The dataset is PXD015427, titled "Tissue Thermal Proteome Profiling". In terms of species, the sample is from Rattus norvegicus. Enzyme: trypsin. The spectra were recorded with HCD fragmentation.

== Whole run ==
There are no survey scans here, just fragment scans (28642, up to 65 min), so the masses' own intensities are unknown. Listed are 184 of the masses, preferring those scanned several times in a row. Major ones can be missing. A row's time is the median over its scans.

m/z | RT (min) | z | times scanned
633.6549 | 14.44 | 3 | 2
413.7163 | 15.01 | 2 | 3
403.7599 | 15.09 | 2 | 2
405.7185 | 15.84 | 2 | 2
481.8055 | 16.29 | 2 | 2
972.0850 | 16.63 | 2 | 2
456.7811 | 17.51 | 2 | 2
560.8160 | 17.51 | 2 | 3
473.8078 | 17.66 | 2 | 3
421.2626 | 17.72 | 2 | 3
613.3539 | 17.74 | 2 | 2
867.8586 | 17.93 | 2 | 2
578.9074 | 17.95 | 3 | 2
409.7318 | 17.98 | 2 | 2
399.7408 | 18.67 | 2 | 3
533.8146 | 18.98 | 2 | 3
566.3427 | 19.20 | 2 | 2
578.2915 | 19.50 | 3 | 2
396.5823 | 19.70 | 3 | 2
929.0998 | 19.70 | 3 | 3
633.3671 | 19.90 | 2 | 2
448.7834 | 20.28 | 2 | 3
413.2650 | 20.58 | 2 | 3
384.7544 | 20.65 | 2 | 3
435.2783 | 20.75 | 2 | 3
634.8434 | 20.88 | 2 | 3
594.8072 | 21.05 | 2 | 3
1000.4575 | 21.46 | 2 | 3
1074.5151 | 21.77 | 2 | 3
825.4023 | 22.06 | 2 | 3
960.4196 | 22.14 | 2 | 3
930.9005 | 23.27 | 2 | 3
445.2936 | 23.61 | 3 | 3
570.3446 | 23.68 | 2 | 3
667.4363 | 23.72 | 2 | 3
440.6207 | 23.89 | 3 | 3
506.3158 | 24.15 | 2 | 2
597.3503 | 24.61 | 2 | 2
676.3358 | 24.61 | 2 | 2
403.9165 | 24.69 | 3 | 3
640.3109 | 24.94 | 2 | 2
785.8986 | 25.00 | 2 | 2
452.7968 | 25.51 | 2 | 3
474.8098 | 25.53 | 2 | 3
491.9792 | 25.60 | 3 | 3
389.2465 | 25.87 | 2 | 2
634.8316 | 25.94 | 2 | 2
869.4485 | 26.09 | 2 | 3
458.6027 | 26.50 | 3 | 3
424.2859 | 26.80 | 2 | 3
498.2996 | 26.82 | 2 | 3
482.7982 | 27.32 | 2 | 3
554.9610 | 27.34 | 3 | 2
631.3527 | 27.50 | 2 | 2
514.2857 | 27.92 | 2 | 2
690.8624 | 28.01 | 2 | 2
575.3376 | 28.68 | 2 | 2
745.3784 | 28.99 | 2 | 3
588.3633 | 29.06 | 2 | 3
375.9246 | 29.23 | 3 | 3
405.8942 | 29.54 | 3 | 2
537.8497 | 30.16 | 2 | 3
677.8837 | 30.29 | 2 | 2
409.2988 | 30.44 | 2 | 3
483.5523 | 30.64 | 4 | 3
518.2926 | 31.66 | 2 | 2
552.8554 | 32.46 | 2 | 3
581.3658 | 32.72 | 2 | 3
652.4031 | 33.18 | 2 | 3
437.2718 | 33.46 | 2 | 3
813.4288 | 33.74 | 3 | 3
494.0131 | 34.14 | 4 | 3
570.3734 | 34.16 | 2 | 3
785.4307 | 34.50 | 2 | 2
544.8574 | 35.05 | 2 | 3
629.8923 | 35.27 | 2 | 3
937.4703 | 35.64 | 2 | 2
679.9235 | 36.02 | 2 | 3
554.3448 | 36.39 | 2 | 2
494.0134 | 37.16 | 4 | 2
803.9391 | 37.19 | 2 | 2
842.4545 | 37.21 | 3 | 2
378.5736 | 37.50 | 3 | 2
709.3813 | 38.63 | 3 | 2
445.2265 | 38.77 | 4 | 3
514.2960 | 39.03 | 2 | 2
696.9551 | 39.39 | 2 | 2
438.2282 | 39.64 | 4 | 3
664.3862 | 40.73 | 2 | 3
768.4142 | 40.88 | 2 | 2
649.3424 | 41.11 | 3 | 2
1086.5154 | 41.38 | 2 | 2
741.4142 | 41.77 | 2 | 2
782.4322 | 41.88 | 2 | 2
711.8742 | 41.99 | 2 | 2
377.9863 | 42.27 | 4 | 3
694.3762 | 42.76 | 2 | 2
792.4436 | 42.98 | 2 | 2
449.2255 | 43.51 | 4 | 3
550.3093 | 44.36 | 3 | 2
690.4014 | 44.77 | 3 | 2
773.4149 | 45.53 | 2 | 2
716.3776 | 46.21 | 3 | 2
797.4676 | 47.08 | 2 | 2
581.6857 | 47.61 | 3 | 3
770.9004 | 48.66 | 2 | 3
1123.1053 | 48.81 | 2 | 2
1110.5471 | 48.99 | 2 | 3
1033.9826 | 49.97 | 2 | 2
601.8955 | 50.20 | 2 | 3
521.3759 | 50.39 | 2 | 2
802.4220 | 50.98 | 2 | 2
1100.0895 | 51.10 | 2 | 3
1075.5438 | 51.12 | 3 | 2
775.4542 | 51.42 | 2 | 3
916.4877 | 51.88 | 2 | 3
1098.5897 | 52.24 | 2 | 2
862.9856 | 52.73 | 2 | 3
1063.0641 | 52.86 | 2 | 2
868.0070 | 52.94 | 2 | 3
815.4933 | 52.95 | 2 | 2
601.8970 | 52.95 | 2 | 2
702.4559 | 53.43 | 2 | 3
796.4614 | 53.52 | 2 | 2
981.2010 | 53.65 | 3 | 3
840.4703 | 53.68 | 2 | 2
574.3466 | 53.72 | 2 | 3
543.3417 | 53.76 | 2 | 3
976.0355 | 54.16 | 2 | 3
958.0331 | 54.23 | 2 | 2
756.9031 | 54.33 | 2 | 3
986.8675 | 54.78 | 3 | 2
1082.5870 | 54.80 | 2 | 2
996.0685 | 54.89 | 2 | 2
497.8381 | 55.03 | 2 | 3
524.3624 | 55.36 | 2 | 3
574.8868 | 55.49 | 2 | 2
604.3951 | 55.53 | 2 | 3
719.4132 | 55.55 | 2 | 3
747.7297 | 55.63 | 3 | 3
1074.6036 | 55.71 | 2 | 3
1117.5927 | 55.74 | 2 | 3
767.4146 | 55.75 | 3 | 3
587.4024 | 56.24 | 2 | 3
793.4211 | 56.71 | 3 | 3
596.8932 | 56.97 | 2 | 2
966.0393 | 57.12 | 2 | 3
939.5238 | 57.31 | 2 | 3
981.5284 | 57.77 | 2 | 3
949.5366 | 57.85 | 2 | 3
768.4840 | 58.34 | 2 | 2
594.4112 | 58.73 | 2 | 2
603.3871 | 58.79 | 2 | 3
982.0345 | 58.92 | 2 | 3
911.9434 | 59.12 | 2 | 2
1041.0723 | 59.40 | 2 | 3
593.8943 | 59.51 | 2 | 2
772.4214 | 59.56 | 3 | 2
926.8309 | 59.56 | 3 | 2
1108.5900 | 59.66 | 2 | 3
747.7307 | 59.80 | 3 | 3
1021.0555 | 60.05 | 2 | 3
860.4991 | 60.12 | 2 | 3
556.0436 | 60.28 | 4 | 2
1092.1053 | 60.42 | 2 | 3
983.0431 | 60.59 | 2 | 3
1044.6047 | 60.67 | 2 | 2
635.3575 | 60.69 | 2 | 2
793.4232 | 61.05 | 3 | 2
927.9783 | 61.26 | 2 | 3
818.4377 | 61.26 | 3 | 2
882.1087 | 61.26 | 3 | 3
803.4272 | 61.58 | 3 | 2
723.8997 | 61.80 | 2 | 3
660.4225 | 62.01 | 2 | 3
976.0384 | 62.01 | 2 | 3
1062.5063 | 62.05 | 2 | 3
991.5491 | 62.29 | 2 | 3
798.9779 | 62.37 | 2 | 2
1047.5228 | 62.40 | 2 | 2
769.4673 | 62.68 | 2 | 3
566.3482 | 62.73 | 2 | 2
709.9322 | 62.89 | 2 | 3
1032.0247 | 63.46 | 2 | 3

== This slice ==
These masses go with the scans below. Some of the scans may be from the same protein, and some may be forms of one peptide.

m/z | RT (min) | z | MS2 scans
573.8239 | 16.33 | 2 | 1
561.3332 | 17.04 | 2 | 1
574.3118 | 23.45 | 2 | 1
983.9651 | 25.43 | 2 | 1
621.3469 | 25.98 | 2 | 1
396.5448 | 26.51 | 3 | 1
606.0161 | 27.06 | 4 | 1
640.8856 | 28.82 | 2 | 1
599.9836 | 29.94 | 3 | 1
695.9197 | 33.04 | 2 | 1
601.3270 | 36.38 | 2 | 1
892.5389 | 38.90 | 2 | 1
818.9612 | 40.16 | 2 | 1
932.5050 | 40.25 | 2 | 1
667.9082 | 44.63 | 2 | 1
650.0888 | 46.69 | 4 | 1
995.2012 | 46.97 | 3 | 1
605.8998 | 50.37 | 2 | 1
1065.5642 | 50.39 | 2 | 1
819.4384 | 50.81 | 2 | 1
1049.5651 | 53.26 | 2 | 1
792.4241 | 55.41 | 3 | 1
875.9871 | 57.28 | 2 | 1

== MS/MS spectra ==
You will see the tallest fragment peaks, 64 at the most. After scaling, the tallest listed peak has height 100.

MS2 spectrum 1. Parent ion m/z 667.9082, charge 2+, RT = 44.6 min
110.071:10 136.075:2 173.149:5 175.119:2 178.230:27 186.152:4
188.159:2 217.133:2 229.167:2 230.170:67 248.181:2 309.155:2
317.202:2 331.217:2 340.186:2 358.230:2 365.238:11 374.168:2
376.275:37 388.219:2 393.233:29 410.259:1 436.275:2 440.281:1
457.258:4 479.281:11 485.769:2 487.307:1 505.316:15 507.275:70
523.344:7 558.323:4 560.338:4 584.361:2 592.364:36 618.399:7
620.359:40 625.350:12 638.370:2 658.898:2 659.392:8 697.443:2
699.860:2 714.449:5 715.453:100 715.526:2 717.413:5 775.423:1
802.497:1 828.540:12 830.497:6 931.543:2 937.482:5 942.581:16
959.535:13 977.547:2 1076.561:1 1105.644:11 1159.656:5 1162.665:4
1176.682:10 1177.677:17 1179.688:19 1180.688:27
Identified fragments:
376.275 → y1
505.316 → y2
618.399 → y3
715.453 → y4
358.230 → y4^2+
828.540 → y5
942.581 → y6
393.233 → b1
507.275 → b2
620.359 → b3
717.413 → b4
830.497 → b5
959.535 → b6
487.307 → y2-18
697.443 → y4-18
365.238 → a1
479.281 → a2
592.364 → a3
802.497 → a5
931.543 → a6
658.898 → p-18^2+
659.392 → p-17^2+
340.186 → int PLE
136.075 → Y immonium
230.170 → tag ion
Proposed peptide: [+229.1629]-YNLPLEK[+229.1629]
ID confidence: confident
Source protein: Murinoglobulin-2 (Mug2, Q6IE52)

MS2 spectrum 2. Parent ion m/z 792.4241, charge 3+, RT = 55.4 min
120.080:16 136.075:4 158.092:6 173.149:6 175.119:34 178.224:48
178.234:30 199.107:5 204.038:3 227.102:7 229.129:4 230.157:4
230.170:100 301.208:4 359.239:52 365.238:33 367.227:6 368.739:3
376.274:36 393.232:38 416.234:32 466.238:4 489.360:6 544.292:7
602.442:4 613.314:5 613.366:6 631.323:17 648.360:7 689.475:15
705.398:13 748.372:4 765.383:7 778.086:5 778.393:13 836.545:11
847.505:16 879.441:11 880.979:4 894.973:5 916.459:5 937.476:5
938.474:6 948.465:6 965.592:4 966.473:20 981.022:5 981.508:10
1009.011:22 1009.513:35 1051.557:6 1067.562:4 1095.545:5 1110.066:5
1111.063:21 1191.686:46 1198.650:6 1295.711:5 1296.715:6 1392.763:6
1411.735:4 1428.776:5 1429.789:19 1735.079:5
Identified fragments:
175.119 → y1
359.239 → y3
847.505 → y7
705.398 → y12^2+
301.208 → b1
416.234 → b2
544.292 → b3
631.323 → b4
778.393 → b5
879.441 → b6
966.473 → b7
1009.011 → b16^2+
158.092 → y1-17
229.129 → y2-17
1198.650 → y10-17
1295.711 → y11-17
648.360 → y11-17^2+
1392.763 → y12-17
613.314 → b4-18
948.465 → b7-18
938.474 → a7
466.238 → int PPRD
120.080 → F immonium
230.170 → tag ion
1009.513 → b16^2+ 13C
1296.715 → y11-17 13C
Proposed peptide: [+229.1629]-ADQSFTSPPPRDFLLDIAR
ID confidence: confident
Source protein: Transcription initiation factor TFIID subunit 9B (Taf9b, Q62880) (or a close relative)

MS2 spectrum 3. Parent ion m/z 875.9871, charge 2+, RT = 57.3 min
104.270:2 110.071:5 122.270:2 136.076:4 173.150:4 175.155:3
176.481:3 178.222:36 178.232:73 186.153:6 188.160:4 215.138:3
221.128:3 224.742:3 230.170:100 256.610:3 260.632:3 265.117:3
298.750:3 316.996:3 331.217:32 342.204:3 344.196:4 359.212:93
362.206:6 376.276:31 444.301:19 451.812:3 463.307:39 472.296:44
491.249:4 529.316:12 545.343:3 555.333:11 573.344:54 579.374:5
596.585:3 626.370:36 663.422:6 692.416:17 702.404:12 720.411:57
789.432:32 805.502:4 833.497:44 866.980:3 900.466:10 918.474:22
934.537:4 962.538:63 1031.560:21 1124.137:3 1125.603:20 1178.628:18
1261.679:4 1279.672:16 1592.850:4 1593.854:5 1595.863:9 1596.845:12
Identified fragments:
376.276 → y1
463.307 → y2
626.370 → y3
789.432 → y4
918.474 → y5
1031.560 → y6
1178.628 → y7
1279.672 → y8
359.212 → b1
472.296 → b2
573.344 → b3
720.411 → b4
833.497 → b5
962.538 → b6
1125.603 → b7
900.466 → y5-18
555.333 → b3-18
702.404 → b4-18
331.217 → a1
444.301 → a2
692.416 → a4
805.502 → a5
934.537 → a6
866.980 → p-18^2+
215.138 → int IT
344.196 → int ITF-18
362.206 → int ITF
491.249 → int TFLE
136.076 → Y immonium
230.170 → tag ion
Proposed peptide: [+229.1629]-EITFLEYYSK[+229.1629]
ID confidence: confident
Source protein: Piwi-like RNA-mediated gene silencing 2 (Piwil2, A0ABK0L723)

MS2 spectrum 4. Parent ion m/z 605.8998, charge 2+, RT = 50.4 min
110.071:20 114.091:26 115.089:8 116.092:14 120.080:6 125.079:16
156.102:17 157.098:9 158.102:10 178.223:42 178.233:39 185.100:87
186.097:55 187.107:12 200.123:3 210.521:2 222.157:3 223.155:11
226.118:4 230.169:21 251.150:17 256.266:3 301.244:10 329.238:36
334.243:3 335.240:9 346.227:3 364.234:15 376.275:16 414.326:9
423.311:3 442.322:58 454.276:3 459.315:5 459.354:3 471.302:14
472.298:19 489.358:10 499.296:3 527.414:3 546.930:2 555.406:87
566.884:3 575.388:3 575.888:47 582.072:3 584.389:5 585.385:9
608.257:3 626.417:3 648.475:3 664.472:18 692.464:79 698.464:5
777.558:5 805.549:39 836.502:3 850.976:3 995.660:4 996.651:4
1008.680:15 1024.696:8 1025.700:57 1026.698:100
Identified fragments: none made
Proposed peptide: unidentified

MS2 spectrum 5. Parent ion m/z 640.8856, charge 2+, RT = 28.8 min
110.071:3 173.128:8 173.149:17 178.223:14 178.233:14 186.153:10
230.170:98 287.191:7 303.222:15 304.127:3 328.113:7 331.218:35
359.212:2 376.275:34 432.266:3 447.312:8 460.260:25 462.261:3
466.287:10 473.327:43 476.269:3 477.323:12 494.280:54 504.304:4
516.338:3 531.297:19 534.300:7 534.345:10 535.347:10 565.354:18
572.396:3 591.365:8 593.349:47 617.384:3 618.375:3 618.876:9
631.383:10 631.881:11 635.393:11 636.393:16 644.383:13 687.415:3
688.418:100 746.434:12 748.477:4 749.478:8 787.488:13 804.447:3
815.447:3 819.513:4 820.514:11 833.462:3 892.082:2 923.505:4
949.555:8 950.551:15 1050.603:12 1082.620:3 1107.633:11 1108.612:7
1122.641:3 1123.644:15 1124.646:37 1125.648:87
Identified fragments:
376.275 → y1
477.323 → y2
591.365 → y3
688.418 → y4
787.488 → y5
950.551 → y6
331.218 → b1
494.280 → b2
593.349 → b3
804.447 → b5
476.269 → b2-18
303.222 → a1
466.287 → a2
565.354 → a3
631.881 → p-18^2+
230.170 → tag ion
Proposed peptide: [+229.1629]-TYVPNTK[+229.1629]
ID confidence: confident
Source protein: Calcium-binding and coiled-coil domain-containing protein 1 (Calcoco1, Q66HR5)
Probably co-isolated: [+229.1629]-TEALTSAK[+229.1629] (2+, m/z 639.89): y2 447.312, b2 460.260, b3 531.297, y3 534.345, y4 635.393, b4 644.383, y5 748.477, y6 819.513

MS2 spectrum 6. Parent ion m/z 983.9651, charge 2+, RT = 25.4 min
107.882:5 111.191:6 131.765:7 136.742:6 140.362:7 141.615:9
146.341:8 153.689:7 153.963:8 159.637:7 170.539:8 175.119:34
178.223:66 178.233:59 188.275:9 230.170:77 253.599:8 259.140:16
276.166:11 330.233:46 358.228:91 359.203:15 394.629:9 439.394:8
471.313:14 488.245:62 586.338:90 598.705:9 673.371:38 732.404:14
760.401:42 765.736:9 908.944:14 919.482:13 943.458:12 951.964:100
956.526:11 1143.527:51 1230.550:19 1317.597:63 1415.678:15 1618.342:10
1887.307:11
Identified fragments:
175.119 → y1
276.166 → y2
358.228 → b1
471.313 → b2
586.338 → b3
673.371 → b4
760.401 → b5
956.526 → b7
1415.678 → b12
259.140 → y2-17
359.203 → y3-64
488.245 → y4-64
1143.527 → y11-64
1230.550 → y12-64
1317.597 → y13-64
330.233 → a1
732.404 → a5
951.964 → p-64^2+
230.170 → tag ion
Proposed peptide: [+229.1629]-QIDSSPVGGETDEM[+15.9949]TR
ID confidence: confident
Source protein: Protein transport protein sec16 (Sec16a, A0A8I5ZTA3)

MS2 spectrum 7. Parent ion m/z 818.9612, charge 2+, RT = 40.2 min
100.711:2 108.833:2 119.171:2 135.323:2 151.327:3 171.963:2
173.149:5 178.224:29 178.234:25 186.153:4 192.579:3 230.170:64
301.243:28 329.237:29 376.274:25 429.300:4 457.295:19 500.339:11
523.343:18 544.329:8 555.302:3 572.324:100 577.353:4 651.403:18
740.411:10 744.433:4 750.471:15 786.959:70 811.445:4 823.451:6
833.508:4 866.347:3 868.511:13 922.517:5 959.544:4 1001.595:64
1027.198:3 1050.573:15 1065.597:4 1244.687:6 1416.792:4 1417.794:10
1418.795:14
Identified fragments:
376.274 → y1
523.343 → y2
651.403 → y3
750.471 → y4
1065.597 → y7
329.237 → b1
457.295 → b2
572.324 → b3
740.411 → b5
833.508 → y5-64
1001.595 → y7-64
1244.687 → y9-64
555.302 → b3-17
823.451 → b6-64
922.517 → b7-64
1050.573 → b8-64
301.243 → a1
429.300 → a2
544.329 → a3
786.959 → p-64^2+
230.170 → tag ion
Proposed peptide: [+229.1629]-VQDPAM[+15.9949]VQFK[+229.1629]
ID confidence: confident
Source protein: Cingulin (Cgn, A0ABK0LBY8)

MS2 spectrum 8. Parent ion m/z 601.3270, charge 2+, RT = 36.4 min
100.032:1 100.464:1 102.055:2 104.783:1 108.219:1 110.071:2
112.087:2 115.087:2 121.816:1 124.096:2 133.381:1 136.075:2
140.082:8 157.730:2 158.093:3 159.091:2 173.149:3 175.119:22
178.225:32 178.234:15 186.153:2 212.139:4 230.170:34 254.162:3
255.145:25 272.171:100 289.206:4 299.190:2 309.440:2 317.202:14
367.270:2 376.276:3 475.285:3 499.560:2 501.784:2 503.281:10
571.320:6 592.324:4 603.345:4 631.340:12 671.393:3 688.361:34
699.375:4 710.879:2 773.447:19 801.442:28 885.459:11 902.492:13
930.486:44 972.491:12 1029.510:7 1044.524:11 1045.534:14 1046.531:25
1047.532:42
Identified fragments:
175.119 → y1
272.171 → y2
571.320 → y5
699.375 → y6
885.459 → y7
317.202 → b1
503.281 → b2
631.340 → b3
688.361 → b4
801.442 → b5
930.486 → b6
158.093 → y1-17
254.162 → y2-18
255.145 → y2-17
289.206 → a1
475.285 → a2
603.345 → a3
773.447 → a5
902.492 → a6
592.324 → p-18^2+
102.055 → E immonium
112.087 → R-17 immonium
159.091 → W immonium
230.170 → tag ion
Proposed peptide: [+229.1629]-SWQGLEPR
ID confidence: probable
Source protein: 2-(3-amino-3-carboxypropyl)histidine synthase subunit 2 (Dph2, Q568Y2)

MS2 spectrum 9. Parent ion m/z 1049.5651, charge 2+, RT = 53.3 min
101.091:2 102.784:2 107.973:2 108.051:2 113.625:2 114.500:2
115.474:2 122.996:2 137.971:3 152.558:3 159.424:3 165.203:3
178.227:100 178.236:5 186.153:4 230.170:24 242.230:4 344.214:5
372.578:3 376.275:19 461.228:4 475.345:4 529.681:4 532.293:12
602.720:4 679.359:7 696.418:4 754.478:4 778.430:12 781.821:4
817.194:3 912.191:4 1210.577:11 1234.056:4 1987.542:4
Identified fragments:
376.275 → y1
475.345 → y2
344.214 → b1
532.293 → b3
679.359 → b4
778.430 → b5
1210.577 → b9
230.170 → tag ion
Proposed peptide: [+229.1629]-NTSFVTSEDLNWVK[+229.1629]
ID confidence: confident
Source protein: Piwi-like RNA-mediated gene silencing 2 (Piwil2, A0ABK0L723)

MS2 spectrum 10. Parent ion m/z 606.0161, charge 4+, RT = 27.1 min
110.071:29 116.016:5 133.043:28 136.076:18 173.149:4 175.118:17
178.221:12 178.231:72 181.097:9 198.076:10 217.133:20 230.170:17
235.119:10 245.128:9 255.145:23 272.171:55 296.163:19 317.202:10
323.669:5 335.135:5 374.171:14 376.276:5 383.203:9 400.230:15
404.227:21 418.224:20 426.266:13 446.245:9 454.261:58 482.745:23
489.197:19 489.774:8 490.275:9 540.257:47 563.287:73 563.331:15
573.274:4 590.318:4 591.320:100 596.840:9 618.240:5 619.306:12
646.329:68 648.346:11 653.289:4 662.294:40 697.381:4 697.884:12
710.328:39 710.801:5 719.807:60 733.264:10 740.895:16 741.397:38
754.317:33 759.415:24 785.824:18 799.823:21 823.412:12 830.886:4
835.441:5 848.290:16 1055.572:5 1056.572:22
Identified fragments:
175.118 → y1
272.171 → y2
400.230 → y3
710.328 → y5
823.412 → y6
317.202 → b1
454.261 → b2
591.320 → b3
296.163 → b3^2+
835.441 → b5
418.224 → b5^2+
482.745 → b6^2+
540.257 → b7^2+
662.294 → b9^2+
719.807 → b10^2+
799.823 → b11^2+
255.145 → y2-17
383.203 → y3-17
646.329 → y5-64
759.415 → y6-64
653.289 → b9-18^2+
710.801 → b10-18^2+
426.266 → a2
217.133 → int PF-28
235.119 → int HP
245.128 → int PF
374.171 → int PFE
489.197 → int PFED
618.240 → int PFEDE
733.264 → int PFEDED
110.071 → H immonium
133.043 → C(cam) immonium
136.076 → Y immonium
230.170 → tag ion
Proposed peptide: [+229.1629]-SHHPFEDEDDC[+57.0215]LM[+15.9949]YQPR
ID confidence: confident
Source protein: Murinoglobulin-2 (Mug2, Q6IE52)

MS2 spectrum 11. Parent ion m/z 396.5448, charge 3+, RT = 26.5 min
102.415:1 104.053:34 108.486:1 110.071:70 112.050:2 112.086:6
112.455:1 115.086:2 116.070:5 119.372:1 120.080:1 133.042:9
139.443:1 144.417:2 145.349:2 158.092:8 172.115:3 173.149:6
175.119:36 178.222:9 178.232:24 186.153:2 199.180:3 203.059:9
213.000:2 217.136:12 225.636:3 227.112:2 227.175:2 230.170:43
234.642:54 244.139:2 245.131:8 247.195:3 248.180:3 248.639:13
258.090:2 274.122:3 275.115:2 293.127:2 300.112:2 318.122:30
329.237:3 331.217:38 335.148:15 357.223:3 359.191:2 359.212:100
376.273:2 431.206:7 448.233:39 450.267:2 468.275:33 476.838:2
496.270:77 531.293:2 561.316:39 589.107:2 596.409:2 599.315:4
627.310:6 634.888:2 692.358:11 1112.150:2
Identified fragments:
175.119 → y1
335.148 → y2
448.233 → y3
561.316 → y4
692.358 → y5
359.212 → b1
496.270 → b2
248.639 → b2^2+
627.310 → b3
158.092 → y1-17
318.122 → y2-17
431.206 → y3-17
331.217 → a1
468.275 → a2
599.315 → a3
199.180 → int LL-28
217.136 → int ML-28
227.175 → int LL
245.131 → int ML
274.122 → int LC[+57.0215]
104.053 → M immonium
110.071 → H immonium
112.086 → R-17 immonium
133.042 → C(cam) immonium
230.170 → tag ion
Proposed peptide: [+229.1629]-EHMLLC[+57.0215]R
ID confidence: confident
Source protein: Glutathione S-transferase C-terminal domain-containing protein (Gstcd, A0A8I6AB77)

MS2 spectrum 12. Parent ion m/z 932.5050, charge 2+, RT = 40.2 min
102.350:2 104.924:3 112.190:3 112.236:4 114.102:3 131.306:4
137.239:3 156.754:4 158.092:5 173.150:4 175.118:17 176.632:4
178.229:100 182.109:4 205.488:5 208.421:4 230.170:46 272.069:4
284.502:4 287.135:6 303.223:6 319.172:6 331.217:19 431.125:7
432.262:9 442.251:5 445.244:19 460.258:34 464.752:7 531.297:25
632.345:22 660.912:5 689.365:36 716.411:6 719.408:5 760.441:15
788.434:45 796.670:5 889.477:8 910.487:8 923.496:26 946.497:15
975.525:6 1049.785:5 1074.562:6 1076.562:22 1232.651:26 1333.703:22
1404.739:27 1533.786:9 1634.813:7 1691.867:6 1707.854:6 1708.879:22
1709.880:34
Identified fragments:
175.118 → y1
319.172 → y3
719.408 → y7
975.525 → y10
1076.562 → y11
1333.703 → y14
1404.739 → y15
1533.786 → y16
331.217 → b1
460.258 → b2
531.297 → b3
632.345 → b4
689.365 → b5
788.434 → b6
889.477 → b7
946.497 → b8
1074.562 → b9
158.092 → y1-17
442.251 → b2-18
303.223 → a1
760.441 → a6
923.496 → p-18^2+
287.135 → int TGQ
230.170 → tag ion
Proposed peptide: [+229.1629]-TEATGVTGQASSLLSGR
ID confidence: confident
Source protein: Collagen alpha-1(XVIII) chain (Col18a1, A0A8I6GLR1)

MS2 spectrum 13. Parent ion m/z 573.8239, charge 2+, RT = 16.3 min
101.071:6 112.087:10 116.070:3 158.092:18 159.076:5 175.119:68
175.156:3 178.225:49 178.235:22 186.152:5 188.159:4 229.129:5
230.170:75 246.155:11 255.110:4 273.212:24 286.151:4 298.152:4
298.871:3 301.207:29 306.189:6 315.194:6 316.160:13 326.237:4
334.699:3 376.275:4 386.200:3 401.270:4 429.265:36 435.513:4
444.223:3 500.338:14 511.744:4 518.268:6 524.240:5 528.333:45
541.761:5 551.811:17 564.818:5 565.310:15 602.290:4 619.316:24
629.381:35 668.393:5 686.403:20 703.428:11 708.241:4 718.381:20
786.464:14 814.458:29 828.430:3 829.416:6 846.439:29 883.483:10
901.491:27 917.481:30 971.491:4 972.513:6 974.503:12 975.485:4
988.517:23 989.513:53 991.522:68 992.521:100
Identified fragments:
175.119 → y1
246.155 → y2
518.268 → y5
619.316 → y6
718.381 → y7
846.439 → y8
301.207 → b1
429.265 → b2
528.333 → b3
629.381 → b4
686.403 → b5
814.458 → b6
901.491 → b7
158.092 → y1-17
229.129 → y2-17
316.160 → y3-17
444.223 → y4-17
602.290 → y6-17
828.430 → y8-18
829.416 → y8-17
668.393 → b5-18
883.483 → b7-18
273.212 → a1
401.270 → a2
500.338 → a3
786.464 → a6
564.818 → p-18^2+
565.310 → p-17^2+
159.076 → int TG
386.200 → int QVTG
101.071 → Q immonium
112.087 → R-17 immonium
230.170 → tag ion
Proposed peptide: [+229.1629]-AQVTGQSAR
ID confidence: confident
Source protein: Glycine--tRNA ligase (Gars1, Q5I0G4)

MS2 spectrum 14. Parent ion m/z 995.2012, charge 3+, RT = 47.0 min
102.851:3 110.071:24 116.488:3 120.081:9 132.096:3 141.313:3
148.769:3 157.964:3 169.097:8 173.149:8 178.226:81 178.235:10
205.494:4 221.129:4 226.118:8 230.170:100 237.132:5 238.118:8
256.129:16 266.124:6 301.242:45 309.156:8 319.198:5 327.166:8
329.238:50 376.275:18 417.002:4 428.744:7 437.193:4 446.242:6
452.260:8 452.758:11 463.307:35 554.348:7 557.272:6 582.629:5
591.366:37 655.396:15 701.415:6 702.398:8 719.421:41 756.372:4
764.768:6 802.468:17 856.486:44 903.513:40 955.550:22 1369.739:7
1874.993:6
Identified fragments:
376.275 → y1
463.307 → y2
591.366 → y3
719.421 → y4
856.486 → y5
428.744 → y5^2+
955.550 → y6
329.238 → b1
554.348 → b3
655.396 → b4
802.468 → b5
903.513 → b6
701.415 → y4-18
702.398 → y4-17
301.242 → a1
169.097 → int PA
226.118 → int PQ
237.132 → int VH
238.118 → int PAS-18
256.129 → int PAS
266.124 → int HQ
309.156 → int PQT-18
327.166 → int PQT
110.071 → H immonium
120.081 → F immonium
230.170 → tag ion
Proposed peptide: [+229.1629]-VPQTFTPASLASGEGNEIVHQQSK[+229.1629]
ID confidence: probable
Source protein: Protein transport protein sec16 (Sec16a, A0A8I5ZTA3)

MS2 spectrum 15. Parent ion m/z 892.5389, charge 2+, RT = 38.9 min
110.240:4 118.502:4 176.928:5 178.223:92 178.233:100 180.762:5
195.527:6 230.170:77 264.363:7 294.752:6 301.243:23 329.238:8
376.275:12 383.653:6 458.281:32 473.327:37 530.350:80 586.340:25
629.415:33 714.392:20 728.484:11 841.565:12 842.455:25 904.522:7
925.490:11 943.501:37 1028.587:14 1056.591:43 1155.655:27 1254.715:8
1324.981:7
Identified fragments:
376.275 → y1
473.327 → y2
530.350 → y3
629.415 → y4
728.484 → y5
841.565 → y6
329.238 → b1
458.281 → b2
586.340 → b3
714.392 → b4
842.455 → b5
943.501 → b6
1056.591 → b7
1155.655 → b8
1254.715 → b9
925.490 → b6-18
301.243 → a1
1028.587 → a7
230.170 → tag ion
Proposed peptide: [+229.1629]-VEQQQTLVVGPK[+229.1629]
ID confidence: confident
Source protein: Monocarboxylate transporter 7 (Slc16a6, Q7TMR7)

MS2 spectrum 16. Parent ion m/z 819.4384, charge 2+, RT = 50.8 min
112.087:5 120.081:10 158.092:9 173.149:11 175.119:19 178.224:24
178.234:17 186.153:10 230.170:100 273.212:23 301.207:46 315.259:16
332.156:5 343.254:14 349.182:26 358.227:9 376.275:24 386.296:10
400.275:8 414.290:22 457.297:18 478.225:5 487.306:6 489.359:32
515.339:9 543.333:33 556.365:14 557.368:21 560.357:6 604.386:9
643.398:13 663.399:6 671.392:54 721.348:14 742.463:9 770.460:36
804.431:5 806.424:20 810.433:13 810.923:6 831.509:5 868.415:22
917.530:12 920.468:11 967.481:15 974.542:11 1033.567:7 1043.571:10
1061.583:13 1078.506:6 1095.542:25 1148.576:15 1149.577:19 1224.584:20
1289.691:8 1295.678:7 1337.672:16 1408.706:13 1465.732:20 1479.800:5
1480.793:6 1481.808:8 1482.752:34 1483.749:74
Identified fragments:
175.119 → y1
349.182 → y3
478.225 → y4
721.348 → y7
868.415 → y8
967.481 → y9
1095.542 → y10
1224.584 → y11
1337.672 → y12
301.207 → b1
414.290 → b2
543.333 → b3
671.392 → b4
770.460 → b5
917.530 → b6
974.542 → b7
1061.583 → b8
1289.691 → b10
158.092 → y1-17
332.156 → y3-17
1078.506 → y10-17
1043.571 → b8-18
273.212 → a1
386.296 → a2
515.339 → a3
643.398 → a4
742.463 → a5
810.433 → p-18^2+
810.923 → p-17^2+
112.087 → R-17 immonium
120.081 → F immonium
230.170 → tag ion
Proposed peptide: [+229.1629]-ALEQVFGSVESSR
ID confidence: confident
Source protein: Paraneoplastic antigen Ma1 homolog (Pnma1, Q8VHZ4)
Probably co-isolated: [+229.1629]-IGSGFDNIDIK[+229.1629] (2+, m/z 818.97): y1 376.275, b2 400.275, b3 487.306, y2 489.359, y3 604.386, b6 806.424, y5 831.509, b7 920.468, b9 1148.576

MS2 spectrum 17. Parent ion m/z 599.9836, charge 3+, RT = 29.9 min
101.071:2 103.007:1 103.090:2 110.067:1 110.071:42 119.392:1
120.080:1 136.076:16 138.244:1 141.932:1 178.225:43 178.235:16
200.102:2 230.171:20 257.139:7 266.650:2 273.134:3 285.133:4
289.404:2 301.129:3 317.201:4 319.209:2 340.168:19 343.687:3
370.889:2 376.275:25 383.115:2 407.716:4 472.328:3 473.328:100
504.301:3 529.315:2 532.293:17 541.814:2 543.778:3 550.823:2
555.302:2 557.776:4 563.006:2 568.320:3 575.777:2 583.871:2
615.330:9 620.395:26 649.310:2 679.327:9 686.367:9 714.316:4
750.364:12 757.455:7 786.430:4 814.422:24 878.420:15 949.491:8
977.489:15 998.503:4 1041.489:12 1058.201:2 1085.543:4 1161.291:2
Identified fragments:
376.275 → y1
473.328 → y2
620.395 → y3
757.455 → y4
317.201 → b1
532.293 → b3
679.327 → b4
750.364 → b5
878.420 → b6
1041.489 → b7
615.330 → b4-64
686.367 → b5-64
814.422 → b6-64
977.489 → b7-64
504.301 → a3
200.102 → int AQ
257.139 → int HF-28
273.134 → int YH-28
285.133 → int HF
301.129 → int YH
101.071 → Q immonium
110.071 → H immonium
120.080 → F immonium
136.076 → Y immonium
230.171 → tag ion
Proposed peptide: [+229.1629]-SSQM[+15.9949]AQYHFPK[+229.1629]
ID confidence: confident
Source protein: Collagen alpha-1(XVIII) chain (Col18a1, A0A8I6GLR1)

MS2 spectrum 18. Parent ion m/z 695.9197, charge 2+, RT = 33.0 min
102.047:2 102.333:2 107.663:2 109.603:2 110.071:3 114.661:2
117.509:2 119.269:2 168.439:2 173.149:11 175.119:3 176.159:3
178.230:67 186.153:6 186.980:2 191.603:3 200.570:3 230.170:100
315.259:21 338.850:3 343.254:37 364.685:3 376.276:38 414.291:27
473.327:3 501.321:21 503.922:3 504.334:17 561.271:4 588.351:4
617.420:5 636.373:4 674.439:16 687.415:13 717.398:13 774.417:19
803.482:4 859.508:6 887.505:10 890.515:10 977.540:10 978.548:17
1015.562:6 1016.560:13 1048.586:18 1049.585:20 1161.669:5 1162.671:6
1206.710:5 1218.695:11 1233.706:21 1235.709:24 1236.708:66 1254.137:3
Identified fragments:
376.276 → y1
504.334 → y2
617.420 → y3
674.439 → y4
803.482 → y5
890.515 → y6
977.540 → y7
1048.586 → y8
343.254 → b1
414.291 → b2
501.321 → b3
588.351 → b4
717.398 → b5
774.417 → b6
887.505 → b7
1015.562 → b8
315.259 → a1
473.327 → a3
859.508 → a7
230.170 → tag ion
1049.585 → y8 13C
Proposed peptide: [+229.1629]-LASSEGLQK[+229.1629]
ID confidence: confident
Source protein: Cingulin (Cgn, A0ABK0LBY8)

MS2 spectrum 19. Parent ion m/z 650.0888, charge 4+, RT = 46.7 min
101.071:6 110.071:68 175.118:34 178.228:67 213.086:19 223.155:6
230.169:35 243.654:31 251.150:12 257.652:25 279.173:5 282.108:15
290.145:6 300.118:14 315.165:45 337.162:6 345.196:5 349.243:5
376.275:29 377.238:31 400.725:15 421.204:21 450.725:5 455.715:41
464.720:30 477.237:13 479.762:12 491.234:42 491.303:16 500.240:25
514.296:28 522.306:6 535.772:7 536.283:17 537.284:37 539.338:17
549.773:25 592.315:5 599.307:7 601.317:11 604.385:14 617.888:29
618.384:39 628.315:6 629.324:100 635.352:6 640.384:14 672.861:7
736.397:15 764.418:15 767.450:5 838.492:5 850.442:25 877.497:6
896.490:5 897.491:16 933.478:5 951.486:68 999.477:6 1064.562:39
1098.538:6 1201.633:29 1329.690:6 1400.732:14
Identified fragments:
175.118 → y1
290.145 → y2
536.283 → y4
635.352 → y5
736.397 → y6
850.442 → y7
951.486 → y8
1064.562 → y9
1201.633 → y10
601.317 → y10^2+
1329.690 → y11
1400.732 → y12
377.238 → b1
514.296 → b2
257.652 → b2^2+
629.324 → b3
315.165 → b3^2+
421.204 → b5^2+
464.720 → b6^2+
999.477 → b7
500.240 → b7^2+
1098.538 → b8
549.773 → b8^2+
599.307 → b9^2+
933.478 → y8-18
592.315 → y10-18^2+
455.715 → b6-18^2+
491.234 → b7-18^2+
349.243 → a1
213.086 → int DP
223.155 → int HL-28
251.150 → int HL
282.108 → int PDS-18
300.118 → int PDS
337.162 → int AQH
101.071 → Q immonium
110.071 → H immonium
230.169 → tag ion
Proposed peptide: [+229.1629]-FHDPDSAVVAQHLTNTVFVDR
ID confidence: confident
Source protein: Serine and arginine rich splicing factor 11 (Srsf11, A0ABK0LAC0)

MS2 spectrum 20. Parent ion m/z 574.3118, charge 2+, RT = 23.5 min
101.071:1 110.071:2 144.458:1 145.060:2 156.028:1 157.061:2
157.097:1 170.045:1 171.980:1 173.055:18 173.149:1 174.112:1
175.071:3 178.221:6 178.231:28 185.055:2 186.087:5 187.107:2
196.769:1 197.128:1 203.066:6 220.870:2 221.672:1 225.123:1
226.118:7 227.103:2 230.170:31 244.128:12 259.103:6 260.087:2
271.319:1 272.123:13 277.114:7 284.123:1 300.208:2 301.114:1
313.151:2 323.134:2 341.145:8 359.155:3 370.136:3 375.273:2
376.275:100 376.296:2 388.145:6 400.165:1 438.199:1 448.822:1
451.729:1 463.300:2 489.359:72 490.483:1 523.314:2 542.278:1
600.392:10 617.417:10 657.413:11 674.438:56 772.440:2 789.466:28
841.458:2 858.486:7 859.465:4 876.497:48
Identified fragments:
376.275 → y1
489.359 → y2
617.417 → y3
674.438 → y4
789.466 → y5
876.497 → y6
173.055 → b2
272.123 → b3
359.155 → b4
600.392 → y3-17
657.413 → y4-17
772.440 → y5-17
858.486 → y6-18
859.465 → y6-17
341.145 → b4-18
145.060 → a2
244.128 → a3
157.097 → int GV
175.071 → int SD-28
185.055 → int SD-18
186.087 → int GQ
187.107 → int VS
203.066 → int SD
260.087 → int SDG
301.114 → int DGQ
388.145 → int SDGQ
101.071 → Q immonium
230.170 → tag ion
Proposed peptide: DGVSDGQLK[+229.1629]
ID confidence: confident
Source protein: Piwi-like RNA-mediated gene silencing 2 (Piwil2, A0ABK0L723)

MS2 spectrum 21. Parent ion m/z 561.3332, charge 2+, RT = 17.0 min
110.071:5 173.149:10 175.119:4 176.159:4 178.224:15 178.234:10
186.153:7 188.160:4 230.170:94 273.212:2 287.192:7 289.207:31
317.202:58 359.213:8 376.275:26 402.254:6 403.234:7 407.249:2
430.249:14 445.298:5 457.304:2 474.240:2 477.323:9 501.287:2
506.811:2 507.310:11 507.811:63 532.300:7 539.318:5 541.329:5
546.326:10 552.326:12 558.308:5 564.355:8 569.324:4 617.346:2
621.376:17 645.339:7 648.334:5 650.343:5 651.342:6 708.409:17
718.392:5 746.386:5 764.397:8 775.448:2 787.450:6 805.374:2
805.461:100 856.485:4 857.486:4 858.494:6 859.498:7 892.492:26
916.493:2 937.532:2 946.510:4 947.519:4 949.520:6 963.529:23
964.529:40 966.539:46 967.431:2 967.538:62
Identified fragments:
376.275 → y1
477.323 → y2
564.355 → y3
621.376 → y4
708.409 → y5
805.461 → y6
403.234 → y6^2+
317.202 → b1
501.287 → b3
558.308 → b4
645.339 → b5
746.386 → b6
787.450 → y6-18
289.207 → a1
617.346 → a5
718.392 → a6
552.326 → p-18^2+
230.170 → tag ion
Proposed peptide: [+229.1629]-SPSGSTK[+229.1629]
ID confidence: confident
Source protein: Immunoglobulin superfamily member 1 (Igsf1, Q925N6)

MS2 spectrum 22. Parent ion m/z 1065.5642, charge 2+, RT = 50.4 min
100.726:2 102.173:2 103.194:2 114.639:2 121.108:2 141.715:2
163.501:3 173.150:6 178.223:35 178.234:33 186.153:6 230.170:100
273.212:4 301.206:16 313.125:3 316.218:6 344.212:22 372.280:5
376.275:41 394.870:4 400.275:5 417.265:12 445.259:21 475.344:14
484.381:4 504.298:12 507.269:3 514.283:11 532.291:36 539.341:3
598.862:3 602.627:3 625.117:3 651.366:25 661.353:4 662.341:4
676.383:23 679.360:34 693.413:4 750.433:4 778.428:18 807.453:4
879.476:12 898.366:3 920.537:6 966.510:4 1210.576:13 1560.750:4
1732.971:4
Compared with scan 9, this peptide measures about 32.00 Da heavier. The peaks in common include scan 9's b1, b3, b4, b5, b9, y1 and y2.
Identified fragments:
376.275 → y1
475.344 → y2
693.413 → y3
807.453 → y4
920.537 → y5
344.212 → b1
445.259 → b2
532.291 → b3
679.360 → b4
778.428 → b5
879.476 → b6
966.510 → b7
1210.576 → b9
676.383 → y3-17
514.283 → b3-18
661.353 → b4-18
316.218 → a1
417.265 → a2
504.298 → a3
651.366 → a4
750.433 → a5
230.170 → tag ion
Proposed peptide: [+229.1629]-NTSFVTSEDLNW[+31.9898]VK[+229.1629]
ID confidence: probable
Source protein: Piwi-like RNA-mediated gene silencing 2 (Piwil2, A0ABK0L723)

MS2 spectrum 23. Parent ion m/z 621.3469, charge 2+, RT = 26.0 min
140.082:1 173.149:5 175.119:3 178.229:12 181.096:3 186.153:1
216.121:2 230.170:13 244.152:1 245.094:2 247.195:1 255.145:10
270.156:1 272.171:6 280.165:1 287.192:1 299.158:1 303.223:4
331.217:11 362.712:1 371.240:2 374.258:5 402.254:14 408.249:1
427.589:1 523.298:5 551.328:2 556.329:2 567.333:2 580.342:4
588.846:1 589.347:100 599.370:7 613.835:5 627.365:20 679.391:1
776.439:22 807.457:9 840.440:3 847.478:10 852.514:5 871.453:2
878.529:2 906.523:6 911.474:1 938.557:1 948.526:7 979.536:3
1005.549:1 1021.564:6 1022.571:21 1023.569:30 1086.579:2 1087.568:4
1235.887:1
Identified fragments:
175.119 → y1
272.171 → y2
371.240 → y3
840.440 → y8
911.474 → y9
331.217 → b1
402.254 → b2
556.329 → b4
627.365 → b5
871.453 → b7
255.145 → y2-17
551.328 → y5-64
679.391 → y7-64
776.439 → y8-64
847.478 → y9-64
807.457 → b7-64
906.523 → b8-64
303.223 → a1
374.258 → a2
599.370 → a5
589.347 → p-64^2+
230.170 → tag ion
Proposed peptide: [+229.1629]-TAPGAPM[+15.9949]VPR
ID confidence: confident
Source protein: Spliceosome associated factor 3, U4/U6 recycling protein (Sart3, D3ZAS8)

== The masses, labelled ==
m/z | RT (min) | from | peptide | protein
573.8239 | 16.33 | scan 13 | [+229.1629]-AQVTGQSAR | Gars1
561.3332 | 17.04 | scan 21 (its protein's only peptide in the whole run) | [+229.1629]-SPSGSTK[+229.1629] | Igsf1 (rests on one peptide)
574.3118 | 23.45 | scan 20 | DGVSDGQLK[+229.1629] | Piwil2
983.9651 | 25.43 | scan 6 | [+229.1629]-QIDSSPVGGETDEM[+15.9949]TR | Sec16a
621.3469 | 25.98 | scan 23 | [+229.1629]-TAPGAPM[+15.9949]VPR | Sart3
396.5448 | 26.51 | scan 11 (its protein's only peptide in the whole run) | [+229.1629]-EHMLLC[+57.0215]R | Gstcd (rests on one peptide)
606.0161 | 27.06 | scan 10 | [+229.1629]-SHHPFEDEDDC[+57.0215]LM[+15.9949]YQPR | Mug2
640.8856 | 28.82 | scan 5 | [+229.1629]-TYVPNTK[+229.1629] | Calcoco1
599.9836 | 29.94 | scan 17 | [+229.1629]-SSQM[+15.9949]AQYHFPK[+229.1629] | Col18a1
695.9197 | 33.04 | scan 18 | [+229.1629]-LASSEGLQK[+229.1629] | Cgn
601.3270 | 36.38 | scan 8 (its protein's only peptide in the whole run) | [+229.1629]-SWQGLEPR | Dph2 (rests on one peptide)
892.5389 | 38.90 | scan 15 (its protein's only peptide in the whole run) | [+229.1629]-VEQQQTLVVGPK[+229.1629] | Slc16a6 (rests on one peptide)
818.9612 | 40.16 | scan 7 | [+229.1629]-VQDPAM[+15.9949]VQFK[+229.1629] | Cgn
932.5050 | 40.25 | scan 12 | [+229.1629]-TEATGVTGQASSLLSGR | Col18a1
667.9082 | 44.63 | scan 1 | [+229.1629]-YNLPLEK[+229.1629] | Mug2
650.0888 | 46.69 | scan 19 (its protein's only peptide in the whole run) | [+229.1629]-FHDPDSAVVAQHLTNTVFVDR | Srsf11 (rests on one peptide)
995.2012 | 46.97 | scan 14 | [+229.1629]-VPQTFTPASLASGEGNEIVHQQSK[+229.1629] | Sec16a
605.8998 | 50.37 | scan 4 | unassigned | -
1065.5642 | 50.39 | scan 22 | [+229.1629]-NTSFVTSEDLNW[+31.9898]VK[+229.1629] | Piwil2
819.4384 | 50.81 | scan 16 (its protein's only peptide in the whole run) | [+229.1629]-ALEQVFGSVESSR | Pnma1 (rests on one peptide)
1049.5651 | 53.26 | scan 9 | [+229.1629]-NTSFVTSEDLNWVK[+229.1629] | Piwil2
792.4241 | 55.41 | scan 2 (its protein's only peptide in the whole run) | [+229.1629]-ADQSFTSPPPRDFLLDIAR | Taf9b (or a close relative) (rests on one peptide)
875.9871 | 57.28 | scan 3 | [+229.1629]-EITFLEYYSK[+229.1629] | Piwil2

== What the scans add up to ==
- Scans 1 and 10: 2 peptides of Murinoglobulin-2 (Mug2, Q6IE52). These scans cover residues 626-642 and 1304-1310 of its 1448 residues.
- Scans 3, 9, 20 and 22: 3 peptides of Piwi-like RNA-mediated gene silencing 2 (Piwil2, A0ABK0L723). These scans cover residues 481-490, 609-622 and 847-855 of its 1005 residues.
- Scans 6 and 14: 2 peptides of Protein transport protein sec16 (Sec16a, A0A8I5ZTA3). These scans cover residues 264-287 and 579-594 of its 2366 residues.
- Scans 7 and 18: 2 peptides of Cingulin (Cgn, A0ABK0LBY8). These scans cover residues 278-287 and 1044-1052 of its 1213 residues.
- Scans 12 and 17: 2 peptides of Collagen alpha-1(XVIII) chain (Col18a1, A0A8I6GLR1). These scans cover residues 533-543 and 1741-1757 of its 1785 residues.